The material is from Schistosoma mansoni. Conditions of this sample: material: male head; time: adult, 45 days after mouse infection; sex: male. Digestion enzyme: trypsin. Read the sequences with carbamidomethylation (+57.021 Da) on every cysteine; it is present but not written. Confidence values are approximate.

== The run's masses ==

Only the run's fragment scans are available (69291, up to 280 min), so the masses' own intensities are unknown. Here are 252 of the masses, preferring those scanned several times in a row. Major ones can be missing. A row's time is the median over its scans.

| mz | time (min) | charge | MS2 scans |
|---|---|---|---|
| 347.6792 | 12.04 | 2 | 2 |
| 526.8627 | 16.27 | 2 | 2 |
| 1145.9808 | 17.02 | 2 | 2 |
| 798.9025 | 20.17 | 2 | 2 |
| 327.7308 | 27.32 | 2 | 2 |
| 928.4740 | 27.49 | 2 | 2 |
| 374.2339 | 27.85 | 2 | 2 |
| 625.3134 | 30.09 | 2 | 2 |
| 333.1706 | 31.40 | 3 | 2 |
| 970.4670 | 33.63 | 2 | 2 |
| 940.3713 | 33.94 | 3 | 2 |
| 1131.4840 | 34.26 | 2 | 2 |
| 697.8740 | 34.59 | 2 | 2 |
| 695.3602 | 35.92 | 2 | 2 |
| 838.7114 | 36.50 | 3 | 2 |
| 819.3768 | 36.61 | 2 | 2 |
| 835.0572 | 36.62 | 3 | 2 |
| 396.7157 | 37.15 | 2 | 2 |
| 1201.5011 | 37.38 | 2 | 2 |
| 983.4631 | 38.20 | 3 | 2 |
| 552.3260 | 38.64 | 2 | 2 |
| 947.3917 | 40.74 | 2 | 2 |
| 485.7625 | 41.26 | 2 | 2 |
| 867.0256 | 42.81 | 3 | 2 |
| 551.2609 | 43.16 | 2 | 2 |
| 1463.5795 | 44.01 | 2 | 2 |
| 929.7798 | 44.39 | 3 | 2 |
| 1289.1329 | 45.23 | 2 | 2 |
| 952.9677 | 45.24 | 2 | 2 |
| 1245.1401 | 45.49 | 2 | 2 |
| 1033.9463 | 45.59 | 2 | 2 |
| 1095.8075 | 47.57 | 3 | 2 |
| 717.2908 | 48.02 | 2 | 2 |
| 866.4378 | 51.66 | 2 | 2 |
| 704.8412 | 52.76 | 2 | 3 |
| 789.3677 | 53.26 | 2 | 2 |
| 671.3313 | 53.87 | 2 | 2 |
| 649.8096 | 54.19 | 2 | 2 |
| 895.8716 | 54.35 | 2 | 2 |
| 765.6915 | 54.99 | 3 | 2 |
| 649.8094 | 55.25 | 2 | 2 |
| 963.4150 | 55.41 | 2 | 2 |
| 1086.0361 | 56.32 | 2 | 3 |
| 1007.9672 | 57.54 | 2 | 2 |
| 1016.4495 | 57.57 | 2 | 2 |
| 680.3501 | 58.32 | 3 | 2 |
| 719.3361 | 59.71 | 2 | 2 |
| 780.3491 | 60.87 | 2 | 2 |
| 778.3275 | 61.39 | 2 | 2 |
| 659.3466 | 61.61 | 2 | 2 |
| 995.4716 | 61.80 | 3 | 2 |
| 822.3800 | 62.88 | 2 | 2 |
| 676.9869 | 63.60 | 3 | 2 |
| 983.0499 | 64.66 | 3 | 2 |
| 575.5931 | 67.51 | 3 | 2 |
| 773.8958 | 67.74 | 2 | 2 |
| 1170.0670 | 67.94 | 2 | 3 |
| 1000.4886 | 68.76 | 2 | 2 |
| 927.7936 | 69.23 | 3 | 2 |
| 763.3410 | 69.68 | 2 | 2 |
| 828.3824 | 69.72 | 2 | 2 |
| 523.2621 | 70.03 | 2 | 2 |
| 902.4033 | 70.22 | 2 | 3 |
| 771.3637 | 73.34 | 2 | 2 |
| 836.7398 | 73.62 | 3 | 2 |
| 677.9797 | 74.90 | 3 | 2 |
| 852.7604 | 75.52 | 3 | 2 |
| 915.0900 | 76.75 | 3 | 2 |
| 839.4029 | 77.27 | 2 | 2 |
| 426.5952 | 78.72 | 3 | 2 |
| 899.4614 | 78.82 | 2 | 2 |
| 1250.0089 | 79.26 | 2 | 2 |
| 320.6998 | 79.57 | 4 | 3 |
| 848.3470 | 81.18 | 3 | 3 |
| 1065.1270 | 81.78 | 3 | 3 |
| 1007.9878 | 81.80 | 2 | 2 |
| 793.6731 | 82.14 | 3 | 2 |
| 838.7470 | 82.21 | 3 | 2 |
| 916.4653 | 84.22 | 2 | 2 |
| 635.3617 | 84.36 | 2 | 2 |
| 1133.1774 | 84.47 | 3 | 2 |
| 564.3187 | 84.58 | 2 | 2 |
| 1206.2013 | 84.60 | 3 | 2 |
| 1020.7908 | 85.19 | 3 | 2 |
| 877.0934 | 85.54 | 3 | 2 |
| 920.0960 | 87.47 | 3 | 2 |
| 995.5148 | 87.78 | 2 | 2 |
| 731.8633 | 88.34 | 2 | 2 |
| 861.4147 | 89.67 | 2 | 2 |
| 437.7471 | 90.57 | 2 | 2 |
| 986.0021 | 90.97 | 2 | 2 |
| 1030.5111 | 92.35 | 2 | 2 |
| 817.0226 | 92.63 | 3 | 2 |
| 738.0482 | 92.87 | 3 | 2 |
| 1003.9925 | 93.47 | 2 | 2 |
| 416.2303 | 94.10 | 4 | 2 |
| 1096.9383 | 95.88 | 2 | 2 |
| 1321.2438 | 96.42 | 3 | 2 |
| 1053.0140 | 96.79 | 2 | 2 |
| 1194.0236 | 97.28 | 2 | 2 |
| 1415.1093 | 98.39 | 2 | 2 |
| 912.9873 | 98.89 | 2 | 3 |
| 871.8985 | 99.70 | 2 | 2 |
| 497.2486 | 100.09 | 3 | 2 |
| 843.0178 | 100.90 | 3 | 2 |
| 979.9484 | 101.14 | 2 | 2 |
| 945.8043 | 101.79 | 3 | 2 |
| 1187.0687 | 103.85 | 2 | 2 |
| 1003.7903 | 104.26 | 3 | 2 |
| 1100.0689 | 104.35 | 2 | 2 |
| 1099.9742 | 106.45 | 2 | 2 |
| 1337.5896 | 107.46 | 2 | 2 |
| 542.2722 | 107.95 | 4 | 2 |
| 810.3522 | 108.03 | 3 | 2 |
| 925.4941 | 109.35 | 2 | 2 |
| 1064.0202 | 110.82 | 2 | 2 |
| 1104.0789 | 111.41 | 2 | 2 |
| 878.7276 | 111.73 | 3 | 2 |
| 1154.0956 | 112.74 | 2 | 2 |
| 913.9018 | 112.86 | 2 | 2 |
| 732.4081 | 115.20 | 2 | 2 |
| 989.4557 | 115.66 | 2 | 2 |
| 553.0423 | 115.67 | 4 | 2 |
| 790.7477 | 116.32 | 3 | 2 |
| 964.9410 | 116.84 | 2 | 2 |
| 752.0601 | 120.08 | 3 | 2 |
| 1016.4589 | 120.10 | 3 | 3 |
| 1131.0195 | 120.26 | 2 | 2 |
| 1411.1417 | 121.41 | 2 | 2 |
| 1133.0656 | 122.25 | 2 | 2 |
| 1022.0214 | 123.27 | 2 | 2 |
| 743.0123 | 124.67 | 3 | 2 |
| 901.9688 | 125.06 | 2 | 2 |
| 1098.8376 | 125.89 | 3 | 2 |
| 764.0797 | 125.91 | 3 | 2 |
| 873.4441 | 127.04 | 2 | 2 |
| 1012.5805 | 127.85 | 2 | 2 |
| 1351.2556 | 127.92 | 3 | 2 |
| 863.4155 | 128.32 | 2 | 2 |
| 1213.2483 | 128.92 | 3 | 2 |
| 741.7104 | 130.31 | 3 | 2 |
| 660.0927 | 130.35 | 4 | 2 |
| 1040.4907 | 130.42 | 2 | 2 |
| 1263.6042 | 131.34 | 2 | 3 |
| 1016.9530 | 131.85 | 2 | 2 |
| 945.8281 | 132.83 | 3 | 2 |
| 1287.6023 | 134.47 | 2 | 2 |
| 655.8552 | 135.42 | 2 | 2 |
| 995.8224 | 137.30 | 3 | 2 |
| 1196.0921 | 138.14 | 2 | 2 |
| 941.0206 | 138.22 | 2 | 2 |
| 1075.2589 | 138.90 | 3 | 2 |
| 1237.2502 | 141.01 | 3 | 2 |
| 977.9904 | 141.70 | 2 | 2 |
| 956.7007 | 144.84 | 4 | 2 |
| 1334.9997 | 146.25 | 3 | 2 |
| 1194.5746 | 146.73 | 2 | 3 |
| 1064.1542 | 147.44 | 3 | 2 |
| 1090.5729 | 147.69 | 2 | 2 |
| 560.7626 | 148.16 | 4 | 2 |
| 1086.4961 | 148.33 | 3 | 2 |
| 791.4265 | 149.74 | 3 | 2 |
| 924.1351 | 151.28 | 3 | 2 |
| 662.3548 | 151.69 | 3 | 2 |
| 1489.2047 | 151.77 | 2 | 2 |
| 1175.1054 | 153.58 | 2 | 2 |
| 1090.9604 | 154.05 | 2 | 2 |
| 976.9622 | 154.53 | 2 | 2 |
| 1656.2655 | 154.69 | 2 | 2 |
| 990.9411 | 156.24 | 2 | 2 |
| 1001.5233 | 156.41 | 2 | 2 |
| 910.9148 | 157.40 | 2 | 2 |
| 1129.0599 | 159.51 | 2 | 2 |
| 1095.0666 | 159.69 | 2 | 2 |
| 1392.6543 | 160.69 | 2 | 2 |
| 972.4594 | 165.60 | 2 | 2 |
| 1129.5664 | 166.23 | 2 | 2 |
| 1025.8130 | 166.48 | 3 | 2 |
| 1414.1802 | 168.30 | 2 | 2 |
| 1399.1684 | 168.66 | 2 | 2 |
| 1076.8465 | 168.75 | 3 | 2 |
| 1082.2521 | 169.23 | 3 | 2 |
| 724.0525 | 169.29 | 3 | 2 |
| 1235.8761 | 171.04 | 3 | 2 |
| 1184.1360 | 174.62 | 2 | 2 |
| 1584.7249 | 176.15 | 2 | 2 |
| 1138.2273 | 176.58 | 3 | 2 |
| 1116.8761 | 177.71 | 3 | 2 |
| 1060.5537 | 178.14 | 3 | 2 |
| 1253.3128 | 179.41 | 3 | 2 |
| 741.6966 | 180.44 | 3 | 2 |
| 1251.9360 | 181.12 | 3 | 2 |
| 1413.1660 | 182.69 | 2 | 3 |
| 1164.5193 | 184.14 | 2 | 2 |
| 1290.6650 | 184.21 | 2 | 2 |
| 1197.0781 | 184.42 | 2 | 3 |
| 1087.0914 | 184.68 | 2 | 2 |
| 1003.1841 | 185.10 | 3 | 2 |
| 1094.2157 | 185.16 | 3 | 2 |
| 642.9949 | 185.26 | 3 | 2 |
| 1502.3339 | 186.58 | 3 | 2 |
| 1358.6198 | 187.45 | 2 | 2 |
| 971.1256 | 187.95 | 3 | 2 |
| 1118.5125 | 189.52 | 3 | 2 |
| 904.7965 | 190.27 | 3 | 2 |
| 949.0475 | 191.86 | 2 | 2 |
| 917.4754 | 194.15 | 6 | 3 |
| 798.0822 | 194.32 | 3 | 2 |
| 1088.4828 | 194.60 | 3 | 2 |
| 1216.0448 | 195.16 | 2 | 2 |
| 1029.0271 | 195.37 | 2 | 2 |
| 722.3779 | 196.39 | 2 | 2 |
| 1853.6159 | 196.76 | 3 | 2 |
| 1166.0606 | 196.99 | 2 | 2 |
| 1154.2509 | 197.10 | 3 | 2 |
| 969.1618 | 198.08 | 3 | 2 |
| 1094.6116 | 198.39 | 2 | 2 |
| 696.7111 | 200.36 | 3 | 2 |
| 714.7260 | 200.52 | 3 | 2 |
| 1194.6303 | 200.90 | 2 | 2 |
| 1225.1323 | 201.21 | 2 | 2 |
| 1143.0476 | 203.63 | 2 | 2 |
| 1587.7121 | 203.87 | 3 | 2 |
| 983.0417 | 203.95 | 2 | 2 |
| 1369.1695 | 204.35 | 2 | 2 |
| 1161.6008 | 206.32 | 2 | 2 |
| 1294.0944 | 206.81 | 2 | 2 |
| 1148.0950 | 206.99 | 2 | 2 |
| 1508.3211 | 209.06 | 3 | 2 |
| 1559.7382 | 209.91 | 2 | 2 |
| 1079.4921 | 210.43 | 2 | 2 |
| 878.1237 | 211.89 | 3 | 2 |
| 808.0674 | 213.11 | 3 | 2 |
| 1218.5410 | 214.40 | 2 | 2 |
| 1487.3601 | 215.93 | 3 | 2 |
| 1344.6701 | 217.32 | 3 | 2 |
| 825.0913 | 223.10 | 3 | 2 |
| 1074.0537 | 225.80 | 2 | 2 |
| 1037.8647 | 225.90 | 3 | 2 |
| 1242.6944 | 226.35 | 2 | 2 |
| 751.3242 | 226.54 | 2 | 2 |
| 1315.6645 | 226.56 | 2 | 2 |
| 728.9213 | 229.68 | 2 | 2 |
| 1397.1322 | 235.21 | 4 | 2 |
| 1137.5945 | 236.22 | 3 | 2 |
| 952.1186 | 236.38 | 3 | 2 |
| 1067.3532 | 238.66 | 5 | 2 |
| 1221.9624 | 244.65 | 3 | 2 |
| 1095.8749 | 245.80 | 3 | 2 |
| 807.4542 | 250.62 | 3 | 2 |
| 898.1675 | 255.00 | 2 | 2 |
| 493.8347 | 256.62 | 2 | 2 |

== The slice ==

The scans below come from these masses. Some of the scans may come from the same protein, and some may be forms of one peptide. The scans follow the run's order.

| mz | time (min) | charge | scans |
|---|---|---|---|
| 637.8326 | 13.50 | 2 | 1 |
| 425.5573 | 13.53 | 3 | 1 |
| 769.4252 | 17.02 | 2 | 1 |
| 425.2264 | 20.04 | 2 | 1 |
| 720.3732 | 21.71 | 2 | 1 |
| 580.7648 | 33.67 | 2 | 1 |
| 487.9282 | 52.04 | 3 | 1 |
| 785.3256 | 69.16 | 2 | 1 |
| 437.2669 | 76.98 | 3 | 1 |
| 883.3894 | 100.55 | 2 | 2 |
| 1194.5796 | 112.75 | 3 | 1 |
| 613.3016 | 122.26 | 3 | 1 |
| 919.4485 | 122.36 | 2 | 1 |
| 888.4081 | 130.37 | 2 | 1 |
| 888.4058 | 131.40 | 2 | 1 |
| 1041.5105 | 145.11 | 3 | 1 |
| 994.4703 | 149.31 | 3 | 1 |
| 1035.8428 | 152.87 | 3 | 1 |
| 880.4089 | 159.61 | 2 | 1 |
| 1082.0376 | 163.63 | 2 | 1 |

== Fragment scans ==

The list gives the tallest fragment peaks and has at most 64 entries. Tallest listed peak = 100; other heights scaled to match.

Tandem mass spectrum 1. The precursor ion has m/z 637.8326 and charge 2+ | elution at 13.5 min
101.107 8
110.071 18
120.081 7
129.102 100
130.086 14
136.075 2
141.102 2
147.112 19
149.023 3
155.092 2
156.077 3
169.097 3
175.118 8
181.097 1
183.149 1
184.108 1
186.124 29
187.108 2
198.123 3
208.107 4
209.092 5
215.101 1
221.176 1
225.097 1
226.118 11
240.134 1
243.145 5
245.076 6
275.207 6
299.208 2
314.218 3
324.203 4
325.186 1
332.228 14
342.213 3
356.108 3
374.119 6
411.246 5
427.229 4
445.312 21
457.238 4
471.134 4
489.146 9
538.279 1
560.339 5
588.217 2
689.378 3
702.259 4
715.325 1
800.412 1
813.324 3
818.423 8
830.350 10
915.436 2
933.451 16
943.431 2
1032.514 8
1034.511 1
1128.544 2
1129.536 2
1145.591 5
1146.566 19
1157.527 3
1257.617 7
Peak assignments: 147.112 = y1 +K | 275.207 = y2 +K | 332.228 = y3 +G | 445.312 = y4 +I | 560.339 = y5 +D | 689.378 = y6 +E | 818.423 = y7 +E | 933.451 = y8 +D | 1032.514 = y9 +V | 1146.566 = y10 +N | 243.145 = b2 +KN | 342.213 = b3 +V | 457.238 = b4 +D | 715.325 = b6 +EE | 830.350 = b7 +D | 943.431 = b8 +I | 1128.544 = b10 +GK | 129.102 = y1-H2O | 130.086 = y1-NH3 | 800.412 = y7-H2O | 915.436 = y8-H2O | 1129.536 = y10-NH3 | 226.118 = b2-NH3 | 324.203 = b3-H2O | 325.186 = b3-NH3 | 813.324 = b7-NH3 | 101.107 = a1 | 314.218 = a3 | 186.124 = internal GK | 187.108 = internal VD-CO | 215.101 = internal VD | 245.076 = internal DE | 299.208 = internal IGK | 356.108 = internal DEE-H2O | 374.119 = internal DEE | 489.146 = internal DEED
Best hit: KNVDEEDIGKK - 0.99
Source protein: Succinate dehydrogenase [ubiquinone] iron-sulfur subunit, mitochondrial (A0A5K4EI03)

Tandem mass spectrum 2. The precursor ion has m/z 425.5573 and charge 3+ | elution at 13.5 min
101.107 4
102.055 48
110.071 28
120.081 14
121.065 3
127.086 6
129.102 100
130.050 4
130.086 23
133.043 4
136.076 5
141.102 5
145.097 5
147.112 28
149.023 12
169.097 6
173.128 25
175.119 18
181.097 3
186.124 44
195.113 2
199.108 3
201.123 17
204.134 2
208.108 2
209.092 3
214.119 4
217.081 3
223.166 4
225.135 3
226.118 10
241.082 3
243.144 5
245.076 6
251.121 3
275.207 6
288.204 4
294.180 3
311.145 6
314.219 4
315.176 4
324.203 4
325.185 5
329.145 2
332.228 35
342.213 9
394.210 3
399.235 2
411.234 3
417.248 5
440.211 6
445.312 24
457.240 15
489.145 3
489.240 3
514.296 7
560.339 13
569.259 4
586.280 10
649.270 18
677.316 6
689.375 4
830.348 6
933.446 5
Same neutral mass as scan 1, in a different charge state and at about the same time. The peaks in common include that scan's b7, y1, y2, y3, y4, y5, y6 and y8.
Peak assignments: 147.112 = y1 +K | 275.207 = y2 +K | 332.228 = y3 +G | 445.312 = y4 +I | 560.339 = y5 +D | 689.375 = y6 +E | 933.446 = y8 +DE | 243.144 = b2 +KN | 342.213 = b3 +V | 457.240 = b4 +D | 586.280 = b5 +E | 830.348 = b7 +ED | 129.102 = y1-H2O | 130.086 = y1-NH3 | 225.135 = b2-H2O | 226.118 = b2-NH3 | 324.203 = b3-H2O | 325.185 = b3-NH3 | 440.211 = b4-NH3 | 569.259 = b5-NH3 | 101.107 = a1 | 314.219 = a3 | 329.145 = internal NVD | 489.145 = internal DEED | 102.055 = imm. E
Best hit: KNVDEEDIGKK - 0.99
Source protein: Succinate dehydrogenase [ubiquinone] iron-sulfur subunit, mitochondrial (A0A5K4EI03)

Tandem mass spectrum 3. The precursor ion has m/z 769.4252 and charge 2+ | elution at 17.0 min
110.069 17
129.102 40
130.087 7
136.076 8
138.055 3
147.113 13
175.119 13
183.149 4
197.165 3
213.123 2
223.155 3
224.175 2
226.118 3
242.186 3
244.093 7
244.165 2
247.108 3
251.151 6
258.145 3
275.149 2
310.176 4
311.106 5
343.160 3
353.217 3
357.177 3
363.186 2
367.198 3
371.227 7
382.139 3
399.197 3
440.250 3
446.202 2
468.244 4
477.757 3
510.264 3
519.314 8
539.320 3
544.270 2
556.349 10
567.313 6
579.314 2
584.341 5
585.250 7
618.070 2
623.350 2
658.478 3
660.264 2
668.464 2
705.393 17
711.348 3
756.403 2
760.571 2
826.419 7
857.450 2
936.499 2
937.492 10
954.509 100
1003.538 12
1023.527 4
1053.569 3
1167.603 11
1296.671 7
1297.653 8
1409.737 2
Peak assignments: 147.113 = y1 +K | 244.165 = y2 +P | 756.403 = y7 | 857.450 = y8 +T | 954.509 = y9 +P | 477.757 = y9++ | 1053.569 = y10 +V | 1167.603 = y11 +N | 1296.671 = y12 +E | 1409.737 = y13 +I | 242.186 = b2 +KI | 371.227 = b3 +E | 584.341 = b5 +NV | 129.102 = y1-H2O | 130.087 = y1-NH3 | 936.499 = y9-H2O | 937.492 = y9-NH3 | 224.175 = b2-H2O | 353.217 = b3-H2O | 468.244 = b4-NH3 | 567.313 = b5-NH3 | 244.093 = internal EN | 343.160 = internal ENV | 357.177 = internal IEN
Best hit: KIENVPTGANNRPK - 0.99
Source protein: Peptidyl-prolyl cis-trans isomerase (A0A3Q0KT21)

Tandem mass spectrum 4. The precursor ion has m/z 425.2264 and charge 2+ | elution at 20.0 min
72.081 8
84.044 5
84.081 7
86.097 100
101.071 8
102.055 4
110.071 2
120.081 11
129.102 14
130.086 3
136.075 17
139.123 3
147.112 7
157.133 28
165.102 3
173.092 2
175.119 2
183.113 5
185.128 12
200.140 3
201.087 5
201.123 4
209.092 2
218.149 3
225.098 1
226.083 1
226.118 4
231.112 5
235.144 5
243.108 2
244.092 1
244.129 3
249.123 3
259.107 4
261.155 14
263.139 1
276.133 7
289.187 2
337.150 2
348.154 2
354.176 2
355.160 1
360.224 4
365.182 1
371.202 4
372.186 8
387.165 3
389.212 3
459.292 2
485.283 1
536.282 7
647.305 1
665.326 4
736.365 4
Peak assignments: 147.112 = y1 +K | 261.155 = y2 +N | 389.212 = y3 +Q | 536.282 = y4 +F | 665.326 = y5 +E | 736.365 = y6 +A | 185.128 = b2 +LA | 129.102 = y1-H2O | 130.086 = y1-NH3 | 244.129 = y2-NH3 | 371.202 = y3-H2O | 372.186 = y3-NH3 | 157.133 = a2 | 173.092 = internal AE-CO | 201.087 = internal AE | 243.108 = internal QN | 276.133 = internal FQ | 348.154 = internal AEF | 84.044 = imm. E-H2O | 84.081 = imm. K-NH3 | 86.097 = imm. L/I | 101.071 = imm. Q | 102.055 = imm. E | 120.081 = imm. F
Best hit: LAEFQNK - 0.99
Source protein: Succinate dehydrogenase [ubiquinone] iron-sulfur subunit, mitochondrial (A0A5K4EI03)

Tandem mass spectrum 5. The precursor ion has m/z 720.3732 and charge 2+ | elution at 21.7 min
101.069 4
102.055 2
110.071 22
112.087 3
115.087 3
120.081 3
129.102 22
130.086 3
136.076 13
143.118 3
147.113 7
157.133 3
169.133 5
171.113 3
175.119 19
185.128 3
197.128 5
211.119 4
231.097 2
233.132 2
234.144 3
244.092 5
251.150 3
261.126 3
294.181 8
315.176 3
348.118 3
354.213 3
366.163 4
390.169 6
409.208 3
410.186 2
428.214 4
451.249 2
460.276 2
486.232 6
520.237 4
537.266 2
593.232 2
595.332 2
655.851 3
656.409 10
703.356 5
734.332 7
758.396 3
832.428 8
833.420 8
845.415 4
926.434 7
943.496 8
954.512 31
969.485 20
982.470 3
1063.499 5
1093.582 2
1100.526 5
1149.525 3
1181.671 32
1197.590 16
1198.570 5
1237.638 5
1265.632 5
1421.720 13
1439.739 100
Peak assignments: 175.119 = y1 +R | 595.332 = y5 | 758.396 = y6 +Y | 954.512 = y8 +PV | 1181.671 = y10 +AR | 655.851 = y11++ +E | 486.232 = b4 | 845.415 = b7 +PVY | 982.470 = b8 +H | 1265.632 = b11 +SPV | 354.213 = y3-NH3 | 1093.582 = y9-NH3 | 1149.525 = b10-NH3 | 102.055 = a1 | 231.097 = a2 | 1237.638 = a11 | 1439.739 = precursor | 110.071 = imm. H | 112.087 = imm. R-NH3 | 136.076 = imm. Y
Best hit: EEARPVYHSPVR - 0.99
Source protein: Putative kunitz-type protease inhibitor (A0A3Q0KFV5)

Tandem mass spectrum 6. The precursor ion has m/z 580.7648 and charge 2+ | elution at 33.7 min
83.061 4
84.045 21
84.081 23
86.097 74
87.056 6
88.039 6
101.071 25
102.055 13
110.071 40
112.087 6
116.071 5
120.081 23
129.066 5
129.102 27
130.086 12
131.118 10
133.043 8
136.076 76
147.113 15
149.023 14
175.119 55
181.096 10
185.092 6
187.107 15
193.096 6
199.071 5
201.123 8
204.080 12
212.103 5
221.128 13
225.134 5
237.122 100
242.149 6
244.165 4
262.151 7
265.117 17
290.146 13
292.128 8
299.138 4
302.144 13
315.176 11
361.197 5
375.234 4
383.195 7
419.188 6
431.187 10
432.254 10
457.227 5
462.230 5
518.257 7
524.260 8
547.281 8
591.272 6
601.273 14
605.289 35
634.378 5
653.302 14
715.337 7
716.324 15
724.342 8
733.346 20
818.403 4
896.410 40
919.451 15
Peak assignments: 175.119 = y1 +R | 290.146 = y2 +D | 419.188 = y3 +E | 518.257 = y4 +V | 605.289 = y5 +S | 733.346 = y6 +Q | 896.410 = y7 +Y | 265.117 = b2 +TY | 715.337 = y6-H2O | 716.324 = y6-NH3 | 237.122 = a2 | 187.107 = internal SV | 292.128 = internal YQ | 84.045 = imm. E-H2O | 88.039 = imm. D | 101.071 = imm. Q | 102.055 = imm. E | 112.087 = imm. R-NH3 | 136.076 = imm. Y
Best hit: TYYQSVEDR - 0.99
Source protein: Succinate dehydrogenase [ubiquinone] iron-sulfur subunit, mitochondrial (A0A5K4EI03)

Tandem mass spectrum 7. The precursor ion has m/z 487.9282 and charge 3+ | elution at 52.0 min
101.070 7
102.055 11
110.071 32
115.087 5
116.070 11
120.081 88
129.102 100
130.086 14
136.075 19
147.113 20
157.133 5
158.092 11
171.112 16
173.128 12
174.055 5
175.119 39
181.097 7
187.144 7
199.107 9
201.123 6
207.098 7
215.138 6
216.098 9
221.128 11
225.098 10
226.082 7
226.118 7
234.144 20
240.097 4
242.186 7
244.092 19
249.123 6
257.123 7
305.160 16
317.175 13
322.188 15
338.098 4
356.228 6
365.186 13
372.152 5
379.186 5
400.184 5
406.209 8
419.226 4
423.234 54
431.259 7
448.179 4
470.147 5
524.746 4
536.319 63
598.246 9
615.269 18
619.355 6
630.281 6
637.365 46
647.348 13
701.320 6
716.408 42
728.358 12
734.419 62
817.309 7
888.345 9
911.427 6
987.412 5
Peak assignments: 175.119 = y1 +R | 322.188 = y2 +F | 423.234 = y3 +T | 536.319 = y4 +L | 637.365 = y5 +T | 734.419 = y6 +P | 242.186 = b2 +IK | 356.228 = b3 +N | 728.358 = b6 +EQD | 158.092 = y1-NH3 | 305.160 = y2-NH3 | 406.209 = y3-NH3 | 619.355 = y5-H2O | 716.408 = y6-H2O | 171.112 = internal PT-CO | 181.097 = internal PT-H2O | 187.144 = internal TL-CO | 199.107 = internal PT | 215.138 = internal TL | 216.098 = internal NE-CO | 221.128 = internal TF-CO | 226.082 = internal NE-H2O | 244.092 = internal NE | 249.123 = internal TF | 372.152 = internal NEQ | 101.070 = imm. Q | 102.055 = imm. E | 120.081 = imm. F
Best hit: IKNEQDPTLTFR - 0.98
Source protein: Succinate dehydrogenase [ubiquinone] iron-sulfur subunit, mitochondrial (A0A5K4EI03)

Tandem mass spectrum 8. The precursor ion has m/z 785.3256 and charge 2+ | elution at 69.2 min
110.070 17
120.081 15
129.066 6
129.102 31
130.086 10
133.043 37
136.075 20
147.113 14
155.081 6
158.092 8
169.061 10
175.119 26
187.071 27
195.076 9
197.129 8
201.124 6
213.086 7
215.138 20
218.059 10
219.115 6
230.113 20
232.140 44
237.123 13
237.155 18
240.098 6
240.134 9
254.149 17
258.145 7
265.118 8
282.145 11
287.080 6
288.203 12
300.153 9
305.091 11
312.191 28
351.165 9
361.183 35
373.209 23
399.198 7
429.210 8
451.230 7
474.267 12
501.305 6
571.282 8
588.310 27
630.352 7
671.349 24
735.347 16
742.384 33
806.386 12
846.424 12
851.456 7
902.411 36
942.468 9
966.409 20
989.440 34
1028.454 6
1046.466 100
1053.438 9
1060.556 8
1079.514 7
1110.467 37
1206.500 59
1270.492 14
Peak assignments: 175.119 = y1 +R | 232.140 = y2 +G | 361.183 = y3 +E | 474.267 = y4 +I | 588.310 = y5 +N | 735.347 = y6 +M[+15.9949] | 806.386 = y7 +A | 966.409 = y8 +C | 1053.438 = y9 +S | 1110.467 = y10 +G | 1270.492 = y11 +C | 187.071 = b2 +EG | 300.153 = b3 +I | 158.092 = y1-NH3 | 571.282 = y5-NH3 | 671.349 = y6-CH4SO | 742.384 = y7-CH4SO | 902.411 = y8-CH4SO | 989.440 = y9-CH4SO | 1046.466 = y10-CH4SO | 1206.500 = y11-CH4SO | 169.061 = b2-H2O | 282.145 = b3-H2O | 287.080 = internal CGS-H2O | 305.091 = internal CGS | 133.043 = imm. C(cam)
Best hit: EGICGSCAM[+15.9949]NIEGR - 0.99
Source protein: Succinate dehydrogenase [ubiquinone] iron-sulfur subunit, mitochondrial (A0A5K4EI03)

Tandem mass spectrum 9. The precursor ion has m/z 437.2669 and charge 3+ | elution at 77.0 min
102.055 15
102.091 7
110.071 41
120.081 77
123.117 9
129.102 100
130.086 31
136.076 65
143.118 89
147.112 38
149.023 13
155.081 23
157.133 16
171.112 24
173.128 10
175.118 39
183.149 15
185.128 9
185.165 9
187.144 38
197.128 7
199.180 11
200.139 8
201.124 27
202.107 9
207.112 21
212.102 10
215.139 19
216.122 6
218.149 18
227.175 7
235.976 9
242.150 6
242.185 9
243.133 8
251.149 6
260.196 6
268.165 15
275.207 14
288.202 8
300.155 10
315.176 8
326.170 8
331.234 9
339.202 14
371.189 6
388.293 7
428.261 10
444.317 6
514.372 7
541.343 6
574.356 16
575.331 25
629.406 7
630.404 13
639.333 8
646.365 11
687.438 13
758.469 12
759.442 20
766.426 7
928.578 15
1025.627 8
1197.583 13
Peak assignments: 147.112 = y1 +K | 275.207 = y2 +K | 388.293 = y3 +I | 574.356 = y5 +GE | 687.438 = y6 +I | 758.469 = y7 +A | 928.578 = y9 +GL | 1025.627 = y10 +P | 171.112 = b2 +GL | 129.102 = y1-H2O | 130.086 = y1-NH3 | 143.118 = a2 | 242.150 = internal GLA | 268.165 = internal PGL | 300.155 = internal IGE | 339.202 = internal PGLA | 371.189 = internal AIGE | 102.055 = imm. E
Best hit: GLNPGLAIGEIKK - 0.99
Source protein: Succinate dehydrogenase [ubiquinone] iron-sulfur subunit, mitochondrial (A0A5K4EI03)

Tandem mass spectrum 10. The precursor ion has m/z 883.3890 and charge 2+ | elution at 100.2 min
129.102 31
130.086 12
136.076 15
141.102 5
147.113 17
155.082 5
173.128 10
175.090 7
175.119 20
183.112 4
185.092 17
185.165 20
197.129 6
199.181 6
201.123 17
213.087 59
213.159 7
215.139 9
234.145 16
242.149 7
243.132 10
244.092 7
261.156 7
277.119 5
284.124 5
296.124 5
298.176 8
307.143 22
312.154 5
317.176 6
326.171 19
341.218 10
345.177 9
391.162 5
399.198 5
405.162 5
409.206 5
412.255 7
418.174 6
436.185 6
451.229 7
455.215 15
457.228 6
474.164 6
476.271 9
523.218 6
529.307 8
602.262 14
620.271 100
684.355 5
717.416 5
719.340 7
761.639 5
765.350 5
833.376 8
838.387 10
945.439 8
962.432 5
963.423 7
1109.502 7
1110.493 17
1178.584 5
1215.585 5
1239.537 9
Peak assignments: 147.113 = y1 +K | 307.143 = y2 +C | 436.185 = y3 +E | 523.218 = y4 +S | 620.271 = y5 +P | 719.340 = y6 +V | 833.376 = y7 +N | 962.432 = y8 +E | 1109.502 = y9 +F | 129.102 = y1-H2O | 130.086 = y1-NH3 | 418.174 = y3-H2O | 602.262 = y5-H2O | 175.090 = a2 | 284.124 = internal APD | 326.171 = internal PDI | 391.162 = internal FEN | 455.215 = internal PDIE | 474.164 = internal PSEC
Best hit: MAPDIEFENVPSECK - 0.99
Source protein: Putative kunitz-type protease inhibitor (A0A3Q0KFV5)
Likely also present: VIQAMEQHLQILESK (2+, m/z 883.98): 213.159 = b2 | 234.145 = y2 | 341.218 = b3 | 412.255 = b4 | 476.271 = y4 | 717.416 = y6

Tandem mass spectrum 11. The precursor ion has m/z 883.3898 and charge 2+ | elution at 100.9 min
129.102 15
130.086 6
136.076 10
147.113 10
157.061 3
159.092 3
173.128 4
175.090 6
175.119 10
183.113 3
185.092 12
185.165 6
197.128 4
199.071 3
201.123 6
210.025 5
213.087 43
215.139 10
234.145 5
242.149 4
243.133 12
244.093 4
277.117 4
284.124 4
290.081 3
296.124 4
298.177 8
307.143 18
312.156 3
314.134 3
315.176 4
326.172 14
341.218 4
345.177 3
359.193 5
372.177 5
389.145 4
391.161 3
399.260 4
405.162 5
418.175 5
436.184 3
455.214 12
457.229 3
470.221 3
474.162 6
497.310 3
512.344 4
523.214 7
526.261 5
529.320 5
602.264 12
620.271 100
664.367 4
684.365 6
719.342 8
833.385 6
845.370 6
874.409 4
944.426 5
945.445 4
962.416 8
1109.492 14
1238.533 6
Same precursor as scan 10. Recurring here: scan 10's y2, y3, y4, y5, y6, y7, y8 and y9.
Peak assignments: 147.113 = y1 +K | 307.143 = y2 +C | 436.184 = y3 +E | 523.214 = y4 +S | 620.271 = y5 +P | 719.342 = y6 +V | 833.385 = y7 +N | 962.416 = y8 +E | 1109.492 = y9 +F | 1238.533 = y10 +E | 129.102 = y1-H2O | 130.086 = y1-NH3 | 418.175 = y3-H2O | 602.264 = y5-H2O | 944.426 = y8-H2O | 175.090 = a2 | 185.092 = internal PS | 197.128 = internal VP | 213.087 = internal PD | 215.139 = internal IE-CO | 243.133 = internal IE | 244.093 = internal EN | 277.117 = internal EF | 284.124 = internal APD | 290.081 = internal EC | 296.124 = internal PSE-H2O | 314.134 = internal PSE | 326.172 = internal PDI | 391.161 = internal FEN | 455.214 = internal PDIE | 474.162 = internal PSEC
Best hit: MAPDIEFENVPSECK - 0.99
Source protein: Putative kunitz-type protease inhibitor (A0A3Q0KFV5)

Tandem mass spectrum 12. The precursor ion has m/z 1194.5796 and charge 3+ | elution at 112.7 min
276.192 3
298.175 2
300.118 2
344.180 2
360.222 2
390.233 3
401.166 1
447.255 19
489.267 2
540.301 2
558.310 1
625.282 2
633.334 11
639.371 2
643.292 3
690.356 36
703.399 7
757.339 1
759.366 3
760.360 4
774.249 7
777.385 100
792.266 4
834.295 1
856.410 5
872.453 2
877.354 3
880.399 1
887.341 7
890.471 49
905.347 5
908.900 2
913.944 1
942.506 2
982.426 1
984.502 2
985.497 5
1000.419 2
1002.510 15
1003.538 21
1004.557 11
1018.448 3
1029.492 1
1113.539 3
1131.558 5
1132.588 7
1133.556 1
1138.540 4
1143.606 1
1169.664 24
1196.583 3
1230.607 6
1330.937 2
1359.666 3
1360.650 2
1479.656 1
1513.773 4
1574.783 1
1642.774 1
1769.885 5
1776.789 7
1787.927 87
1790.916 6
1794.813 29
Peak assignments: none made
Best hit: unidentified

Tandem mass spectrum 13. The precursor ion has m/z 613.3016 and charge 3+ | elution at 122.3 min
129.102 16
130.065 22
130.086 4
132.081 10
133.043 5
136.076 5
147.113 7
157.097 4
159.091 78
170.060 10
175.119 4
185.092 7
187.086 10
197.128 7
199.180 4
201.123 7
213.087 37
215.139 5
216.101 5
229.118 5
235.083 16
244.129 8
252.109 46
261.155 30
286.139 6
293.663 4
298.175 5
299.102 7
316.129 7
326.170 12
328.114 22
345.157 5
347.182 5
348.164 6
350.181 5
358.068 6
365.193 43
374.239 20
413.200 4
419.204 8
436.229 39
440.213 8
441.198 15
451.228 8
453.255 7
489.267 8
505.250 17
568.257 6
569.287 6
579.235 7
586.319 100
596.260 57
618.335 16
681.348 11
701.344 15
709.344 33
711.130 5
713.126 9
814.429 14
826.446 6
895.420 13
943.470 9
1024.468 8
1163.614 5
Peak assignments: 147.113 = y1 +K | 261.155 = y2 +N | 374.239 = y3 +I | 489.267 = y4 +D | 586.319 = y5 +P | 293.663 = y5++ | 701.344 = y6 +D | 814.429 = y7 +I | 943.470 = y8 +E | 252.109 = b2 +NH | 365.193 = b3 +L | 436.229 = b4 +A | 596.260 = b5 +C | 709.344 = b6 +I | 895.420 = b7 +W | 1024.468 = b8 +E | 129.102 = y1-H2O | 130.086 = y1-NH3 | 244.129 = y2-NH3 | 235.083 = b2-NH3 | 347.182 = b3-H2O | 348.164 = b3-NH3 | 419.204 = b4-NH3 | 579.235 = b5-NH3 | 681.348 = a6 | 185.092 = internal DP-CO | 201.123 = internal ID-CO | 213.087 = internal DP | 229.118 = internal ID | 316.129 = internal WE | 326.170 = internal IDP | 328.114 = internal DPD | 345.157 = internal LAC | 440.213 = internal PDIN | 441.198 = internal IDPD | 133.043 = imm. C(cam) | 159.091 = imm. W
Best hit: NHLACIWEIDPDINK - 0.99
Source protein: Succinate dehydrogenase [ubiquinone] iron-sulfur subunit, mitochondrial (A0A5K4EI03)

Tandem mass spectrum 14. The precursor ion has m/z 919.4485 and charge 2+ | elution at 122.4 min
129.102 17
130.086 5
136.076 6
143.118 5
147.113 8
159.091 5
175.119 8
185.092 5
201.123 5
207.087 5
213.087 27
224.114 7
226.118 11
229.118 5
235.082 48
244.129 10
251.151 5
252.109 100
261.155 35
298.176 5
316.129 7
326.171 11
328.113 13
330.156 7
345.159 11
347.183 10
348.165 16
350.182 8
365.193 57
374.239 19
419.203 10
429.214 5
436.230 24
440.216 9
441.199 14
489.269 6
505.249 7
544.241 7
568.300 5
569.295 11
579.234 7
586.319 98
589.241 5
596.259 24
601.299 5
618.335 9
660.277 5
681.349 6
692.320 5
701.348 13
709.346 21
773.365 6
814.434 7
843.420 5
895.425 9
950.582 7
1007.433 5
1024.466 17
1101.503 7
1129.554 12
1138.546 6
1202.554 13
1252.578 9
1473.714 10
Same neutral mass as scan 13, at another charge and at about the same time. Shared peaks include scan 13's b8, y1, y2, y3, y4, y5, y6 and y7.
Peak assignments: 147.113 = y1 +K | 261.155 = y2 +N | 374.239 = y3 +I | 489.269 = y4 +D | 586.319 = y5 +P | 701.348 = y6 +D | 814.434 = y7 +I | 1129.554 = y9 +WE | 1473.714 = y12 +ACI | 252.109 = b2 +NH | 365.193 = b3 +L | 436.230 = b4 +A | 596.259 = b5 +C | 709.346 = b6 +I | 895.425 = b7 +W | 1024.466 = b8 +E | 1252.578 = b10 +ID | 129.102 = y1-H2O | 130.086 = y1-NH3 | 244.129 = y2-NH3 | 569.295 = y5-NH3 | 235.082 = b2-NH3 | 347.183 = b3-H2O | 348.165 = b3-NH3 | 419.203 = b4-NH3 | 579.234 = b5-NH3 | 692.320 = b6-NH3 | 1007.433 = b8-NH3 | 224.114 = a2 | 681.349 = a6 | 185.092 = internal DP-CO | 201.123 = internal ID-CO | 213.087 = internal DP | 229.118 = internal ID | 251.151 = internal HL | 316.129 = internal WE | 326.171 = internal IDP | 328.113 = internal DPD | 345.159 = internal LAC | 429.214 = internal IWE | 440.216 = internal PDIN | 441.199 = internal IDPD | 544.241 = internal WEID | 589.241 = internal CIWE | 159.091 = imm. W
Best hit: NHLACIWEIDPDINK - 0.99
Source protein: Succinate dehydrogenase [ubiquinone] iron-sulfur subunit, mitochondrial (A0A5K4EI03)

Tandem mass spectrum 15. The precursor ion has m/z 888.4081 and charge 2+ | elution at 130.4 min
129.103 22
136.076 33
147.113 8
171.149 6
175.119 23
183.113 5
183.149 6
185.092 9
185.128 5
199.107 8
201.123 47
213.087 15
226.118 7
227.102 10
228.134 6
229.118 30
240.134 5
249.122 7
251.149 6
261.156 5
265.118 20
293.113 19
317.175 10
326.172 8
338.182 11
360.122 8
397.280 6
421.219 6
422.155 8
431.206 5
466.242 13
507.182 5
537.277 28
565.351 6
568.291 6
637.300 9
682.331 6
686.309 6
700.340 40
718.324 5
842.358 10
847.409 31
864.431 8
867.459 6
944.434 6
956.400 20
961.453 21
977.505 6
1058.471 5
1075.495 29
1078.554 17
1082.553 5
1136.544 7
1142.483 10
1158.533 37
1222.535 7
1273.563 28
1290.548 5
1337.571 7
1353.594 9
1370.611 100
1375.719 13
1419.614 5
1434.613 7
Peak assignments: 175.119 = y1 +R | 338.182 = y2 +Y | 466.242 = y3 +Q | 537.277 = y4 +A | 700.340 = y5 +Y | 847.409 = y6 +F | 961.453 = y7 +N | 1075.495 = y8 +N | 1222.535 = y9 +M[+15.9949] | 1337.571 = y10 +D | 1434.613 = y11 +P | 229.118 = b2 +DL | 944.434 = y7-NH3 | 1158.533 = y9-CH4SO | 1273.563 = y10-CH4SO | 1370.611 = y11-CH4SO | 1058.471 = b9-H2O | 201.123 = a2 | 326.172 = internal IPD | 360.122 = internal PDM[+15.9949] | 136.076 = imm. Y
Best hit: DLIPDM[+15.9949]NNFYAQYR - 0.99
Source protein: Succinate dehydrogenase [ubiquinone] iron-sulfur subunit, mitochondrial (A0A5K4EI03)

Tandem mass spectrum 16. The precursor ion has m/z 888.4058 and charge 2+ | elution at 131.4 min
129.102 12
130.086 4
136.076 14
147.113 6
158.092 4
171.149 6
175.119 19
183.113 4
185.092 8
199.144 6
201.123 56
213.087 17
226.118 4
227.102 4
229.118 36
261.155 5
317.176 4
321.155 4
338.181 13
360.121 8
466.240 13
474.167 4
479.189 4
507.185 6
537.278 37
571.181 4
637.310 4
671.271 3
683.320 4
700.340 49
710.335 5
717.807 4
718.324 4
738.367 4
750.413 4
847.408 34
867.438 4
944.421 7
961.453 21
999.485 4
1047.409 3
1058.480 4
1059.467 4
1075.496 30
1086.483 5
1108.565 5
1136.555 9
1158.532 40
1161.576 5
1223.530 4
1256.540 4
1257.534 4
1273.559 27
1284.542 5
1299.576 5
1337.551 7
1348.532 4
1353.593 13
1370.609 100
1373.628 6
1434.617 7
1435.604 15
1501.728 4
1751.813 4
The same precursor as scan 15. Recurring here: that scan's y3, y4, y5, y6, y7, y8, y10 and y11.
Peak assignments: 175.119 = y1 +R | 338.181 = y2 +Y | 466.240 = y3 +Q | 537.278 = y4 +A | 700.340 = y5 +Y | 847.408 = y6 +F | 961.453 = y7 +N | 1075.496 = y8 +N | 1337.551 = y10 +DM[+15.9949] | 1434.617 = y11 +P | 717.807 = y11++ | 229.118 = b2 +DL | 158.092 = y1-NH3 | 321.155 = y2-NH3 | 944.421 = y7-NH3 | 1158.532 = y9-CH4SO | 1273.559 = y10-CH4SO | 1370.609 = y11-CH4SO | 201.123 = a2 | 185.092 = internal PD-CO | 213.087 = internal PD | 360.121 = internal PDM[+15.9949] | 474.167 = internal PDM[+15.9949]N | 136.076 = imm. Y
Best hit: DLIPDM[+15.9949]NNFYAQYR - 0.99
Source protein: Succinate dehydrogenase [ubiquinone] iron-sulfur subunit, mitochondrial (A0A5K4EI03)

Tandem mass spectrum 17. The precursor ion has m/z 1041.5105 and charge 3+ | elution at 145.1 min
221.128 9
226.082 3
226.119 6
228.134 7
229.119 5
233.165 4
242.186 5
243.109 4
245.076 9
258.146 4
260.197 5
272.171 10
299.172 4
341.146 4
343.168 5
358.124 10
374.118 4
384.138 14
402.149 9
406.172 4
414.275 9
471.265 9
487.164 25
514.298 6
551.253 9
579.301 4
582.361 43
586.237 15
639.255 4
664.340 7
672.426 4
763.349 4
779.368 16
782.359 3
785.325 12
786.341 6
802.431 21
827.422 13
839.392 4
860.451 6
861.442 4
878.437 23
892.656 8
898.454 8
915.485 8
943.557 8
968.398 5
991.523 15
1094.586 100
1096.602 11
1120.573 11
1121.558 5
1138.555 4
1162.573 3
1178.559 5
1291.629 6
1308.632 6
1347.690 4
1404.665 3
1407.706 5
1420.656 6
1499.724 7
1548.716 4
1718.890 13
Peak assignments: 260.197 = y2 +IK | 672.426 = y6 | 343.168 = b3 +RGE | 471.265 = b4 +K | 782.359 = b13++ | 242.186 = y2-H2O | 878.437 = y16-NH3++ | 1499.724 = b13-CH4SO
Best hit: RGEKPTM[+15.9949]QNYQVDLNDCGPMVLDALIK selected as M+1 - 0.45; else RGEKPTMQNYQVDLNDCGPM[+15.9949]VLDALIK selected as M+1 - 0.05
Localization is not certain.
Source protein: Succinate dehydrogenase [ubiquinone] iron-sulfur subunit, mitochondrial (A0A5K4EI03), if the peptide is right

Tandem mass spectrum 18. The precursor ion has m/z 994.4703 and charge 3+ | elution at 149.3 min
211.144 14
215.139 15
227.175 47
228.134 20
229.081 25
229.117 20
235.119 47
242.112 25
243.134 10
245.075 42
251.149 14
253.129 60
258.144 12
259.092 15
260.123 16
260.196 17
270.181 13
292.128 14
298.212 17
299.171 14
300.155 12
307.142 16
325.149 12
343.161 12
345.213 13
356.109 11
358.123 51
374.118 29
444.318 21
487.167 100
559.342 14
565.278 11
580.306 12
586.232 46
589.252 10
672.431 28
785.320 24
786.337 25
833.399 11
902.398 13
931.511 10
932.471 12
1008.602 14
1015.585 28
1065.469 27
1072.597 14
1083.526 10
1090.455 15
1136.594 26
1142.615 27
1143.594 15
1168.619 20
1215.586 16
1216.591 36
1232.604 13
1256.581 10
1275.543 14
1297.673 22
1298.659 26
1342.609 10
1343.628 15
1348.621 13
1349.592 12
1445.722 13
Peak assignments: 260.196 = y2 +IK | 444.318 = y4 +AL | 559.342 = y5 +D | 672.431 = y6 +L | 1015.585 = y9 +PM[+15.9949]V | 1072.597 = y10 +G | 902.398 = b8 | 1065.469 = b9 +Y | 1008.602 = y10-CH4SO | 1275.543 = b11-NH3 | 1343.628 = b12-CH4SO
Best hit: GEKPTM[+15.9949]QNYQVDLNDCGPM[+15.9949]VLDALIK - 0.90
Source protein: Succinate dehydrogenase [ubiquinone] iron-sulfur subunit, mitochondrial (A0A5K4EI03)

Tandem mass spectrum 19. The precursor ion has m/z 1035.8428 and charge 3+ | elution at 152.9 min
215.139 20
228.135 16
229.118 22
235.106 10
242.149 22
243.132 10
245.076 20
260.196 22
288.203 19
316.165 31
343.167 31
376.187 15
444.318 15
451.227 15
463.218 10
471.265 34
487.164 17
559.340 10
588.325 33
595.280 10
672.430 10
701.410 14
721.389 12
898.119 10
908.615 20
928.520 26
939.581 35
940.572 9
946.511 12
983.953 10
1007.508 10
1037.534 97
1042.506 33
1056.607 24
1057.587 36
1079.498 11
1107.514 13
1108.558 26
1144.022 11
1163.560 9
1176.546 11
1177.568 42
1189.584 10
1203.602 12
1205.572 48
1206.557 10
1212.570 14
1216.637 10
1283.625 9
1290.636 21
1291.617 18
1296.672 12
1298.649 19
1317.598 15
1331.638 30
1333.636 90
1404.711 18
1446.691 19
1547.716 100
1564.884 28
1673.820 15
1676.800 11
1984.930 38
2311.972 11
Relative to scan 18, the neutral mass is about 124.12 Da heavier. Shared peaks include scan 18's y2, y4, y5 and y6.
Peak assignments: 260.196 = y2 +IK | 444.318 = y4 +AL | 559.340 = y5 +D | 672.430 = y6 +L | 1056.607 = y10 | 1216.637 = y11 +C | 1673.820 = y15 | 1446.691 = y25++ | 343.167 = b3 +RGE | 471.265 = b4 +K | 1042.506 = b9 | 1205.572 = b10 +Y | 1333.636 = b11 +Q | 1547.716 = b13 +VD | 1177.568 = a10
Best hit: RGEKPTMQNYQVDLNDCGPMVLDALIK - 0.99
Source protein: Succinate dehydrogenase [ubiquinone] iron-sulfur subunit, mitochondrial (A0A5K4EI03)

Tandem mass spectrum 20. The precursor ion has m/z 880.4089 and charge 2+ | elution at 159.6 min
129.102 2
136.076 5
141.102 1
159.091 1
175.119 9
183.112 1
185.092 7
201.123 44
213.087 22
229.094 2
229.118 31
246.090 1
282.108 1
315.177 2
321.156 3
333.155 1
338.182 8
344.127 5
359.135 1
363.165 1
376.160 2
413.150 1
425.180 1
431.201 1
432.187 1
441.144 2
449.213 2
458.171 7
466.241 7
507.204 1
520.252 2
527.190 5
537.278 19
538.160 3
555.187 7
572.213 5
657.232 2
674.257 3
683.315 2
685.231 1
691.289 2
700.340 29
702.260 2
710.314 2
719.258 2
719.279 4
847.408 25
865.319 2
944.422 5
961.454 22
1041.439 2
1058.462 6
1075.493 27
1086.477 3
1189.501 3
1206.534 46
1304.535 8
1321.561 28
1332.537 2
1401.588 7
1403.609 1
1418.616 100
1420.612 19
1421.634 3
Against scan 16, the neutral mass is about 15.99 Da lighter. Recurring here: scan 16's y1, y2, y3, y4, y5, y6, y7 and y8. Shifted by that mass: that scan's y10 to 1321.561, y11 to 1418.616.
Peak assignments: 175.119 = y1 +R | 338.182 = y2 +Y | 466.241 = y3 +Q | 537.278 = y4 +A | 700.340 = y5 +Y | 847.408 = y6 +F | 961.454 = y7 +N | 1075.493 = y8 +N | 1206.534 = y9 +M | 1321.561 = y10 +D | 1418.616 = y11 +P | 229.118 = b2 +DL | 321.156 = y2-NH3 | 449.213 = y3-NH3 | 520.252 = y4-NH3 | 683.315 = y5-NH3 | 944.422 = y7-NH3 | 1058.462 = y8-NH3 | 1189.501 = y9-NH3 | 1304.535 = y10-NH3 | 1401.588 = y11-NH3 | 201.123 = a2 | 185.092 = internal PD-CO | 213.087 = internal PD | 229.094 = internal NN | 246.090 = internal MN | 344.127 = internal PDM | 363.165 = internal YAQ | 376.160 = internal NNF | 425.180 = internal NFY | 458.171 = internal PDMN | 507.204 = internal MNNF | 572.213 = internal PDMNN | 719.279 = internal PDMNNF | 136.076 = imm. Y
Best hit: DLIPDMNNFYAQYR - 0.99
Source protein: Succinate dehydrogenase [ubiquinone] iron-sulfur subunit, mitochondrial (A0A5K4EI03)

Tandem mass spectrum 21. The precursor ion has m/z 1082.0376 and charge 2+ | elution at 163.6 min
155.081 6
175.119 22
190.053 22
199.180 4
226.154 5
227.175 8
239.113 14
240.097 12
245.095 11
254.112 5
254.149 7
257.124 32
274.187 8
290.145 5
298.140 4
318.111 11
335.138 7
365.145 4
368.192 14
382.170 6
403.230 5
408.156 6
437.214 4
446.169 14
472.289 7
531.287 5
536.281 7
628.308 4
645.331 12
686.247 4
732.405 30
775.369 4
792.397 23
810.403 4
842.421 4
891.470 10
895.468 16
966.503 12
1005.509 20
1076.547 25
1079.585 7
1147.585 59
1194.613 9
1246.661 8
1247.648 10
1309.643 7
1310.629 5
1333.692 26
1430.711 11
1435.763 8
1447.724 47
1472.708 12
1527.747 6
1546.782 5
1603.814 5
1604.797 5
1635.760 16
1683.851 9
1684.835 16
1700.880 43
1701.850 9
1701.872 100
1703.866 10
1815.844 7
Peak assignments: 175.119 = y1 +R | 1076.547 = y9 | 1603.814 = y14 | 1700.880 = y15 +P | 1683.851 = y15-NH3 | 842.421 = y15-NH3++
Best hit: HNPNPNDLGKSIFSDHSKR - 0.25; else QIATNGQPRHIACSQ[+0.9840]PLDR - 0.10; else QIATNGQPRHIACSQPLDR selected as M+1 - 0.10; else QIATN[+0.9840]GQPRHIACSQPLDR - 0.05

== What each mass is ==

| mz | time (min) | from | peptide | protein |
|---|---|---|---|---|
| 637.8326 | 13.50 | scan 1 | KNVDEEDIGKK | Succinate dehydrogenase [ubiquinone] iron-sulfur subunit, mitochondrial (A0A5K4EI03) |
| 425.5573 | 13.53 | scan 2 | KNVDEEDIGKK | Succinate dehydrogenase [ubiquinone] iron-sulfur subunit, mitochondrial (A0A5K4EI03) |
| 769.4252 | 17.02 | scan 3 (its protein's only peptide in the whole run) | KIENVPTGANNRPK | Peptidyl-prolyl cis-trans isomerase (A0A3Q0KT21) (rests on one peptide) |
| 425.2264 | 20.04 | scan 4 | LAEFQNK | Succinate dehydrogenase [ubiquinone] iron-sulfur subunit, mitochondrial (A0A5K4EI03) |
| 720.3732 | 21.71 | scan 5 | EEARPVYHSPVR | Putative kunitz-type protease inhibitor (A0A3Q0KFV5) |
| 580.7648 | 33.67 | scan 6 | TYYQSVEDR | Succinate dehydrogenase [ubiquinone] iron-sulfur subunit, mitochondrial (A0A5K4EI03) |
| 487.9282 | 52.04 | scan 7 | IKNEQDPTLTFR | Succinate dehydrogenase [ubiquinone] iron-sulfur subunit, mitochondrial (A0A5K4EI03) |
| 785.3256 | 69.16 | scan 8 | EGICGSCAM[+15.9949]NIEGR | Succinate dehydrogenase [ubiquinone] iron-sulfur subunit, mitochondrial (A0A5K4EI03) |
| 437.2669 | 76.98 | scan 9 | GLNPGLAIGEIKK | Succinate dehydrogenase [ubiquinone] iron-sulfur subunit, mitochondrial (A0A5K4EI03) |
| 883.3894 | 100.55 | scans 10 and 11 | MAPDIEFENVPSECK | Putative kunitz-type protease inhibitor (A0A3Q0KFV5) |
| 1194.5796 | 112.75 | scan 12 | unassigned | - |
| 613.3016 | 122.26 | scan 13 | NHLACIWEIDPDINK | Succinate dehydrogenase [ubiquinone] iron-sulfur subunit, mitochondrial (A0A5K4EI03) |
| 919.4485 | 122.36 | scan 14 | NHLACIWEIDPDINK | Succinate dehydrogenase [ubiquinone] iron-sulfur subunit, mitochondrial (A0A5K4EI03) |
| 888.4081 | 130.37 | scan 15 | DLIPDM[+15.9949]NNFYAQYR | Succinate dehydrogenase [ubiquinone] iron-sulfur subunit, mitochondrial (A0A5K4EI03) |
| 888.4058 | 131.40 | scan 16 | DLIPDM[+15.9949]NNFYAQYR | Succinate dehydrogenase [ubiquinone] iron-sulfur subunit, mitochondrial (A0A5K4EI03) |
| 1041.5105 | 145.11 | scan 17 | RGEKPTM[+15.9949]QNYQVDLNDCGPMVLDALIK selected as M+1 (only a guess) | Succinate dehydrogenase [ubiquinone] iron-sulfur subunit, mitochondrial (A0A5K4EI03), if the peptide is right |
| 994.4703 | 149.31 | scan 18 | GEKPTM[+15.9949]QNYQVDLNDCGPM[+15.9949]VLDALIK | Succinate dehydrogenase [ubiquinone] iron-sulfur subunit, mitochondrial (A0A5K4EI03) |
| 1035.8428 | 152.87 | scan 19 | RGEKPTMQNYQVDLNDCGPMVLDALIK | Succinate dehydrogenase [ubiquinone] iron-sulfur subunit, mitochondrial (A0A5K4EI03) |
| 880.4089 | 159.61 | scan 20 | DLIPDMNNFYAQYR | Succinate dehydrogenase [ubiquinone] iron-sulfur subunit, mitochondrial (A0A5K4EI03) |
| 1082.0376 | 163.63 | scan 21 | HNPNPNDLGKSIFSDHSKR (only a guess) | - |

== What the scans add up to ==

- Scans 1, 2, 4, 6, 7, 8, 9, 13, 14, 15, 16, 18, 19 and 20: 10 peptides of Succinate dehydrogenase [ubiquinone] iron-sulfur subunit, mitochondrial (A0A5K4EI03). These scans cover residues 14-52, 57-85, 100-113, 122-141, 195-201 and 220-232 of its 250 residues. Scan 17 may belong here too.
- Scans 5, 10 and 11: 2 peptides of Putative kunitz-type protease inhibitor (A0A3Q0KFV5). These scans cover residues 248-259 and 384-398 of its 451 residues.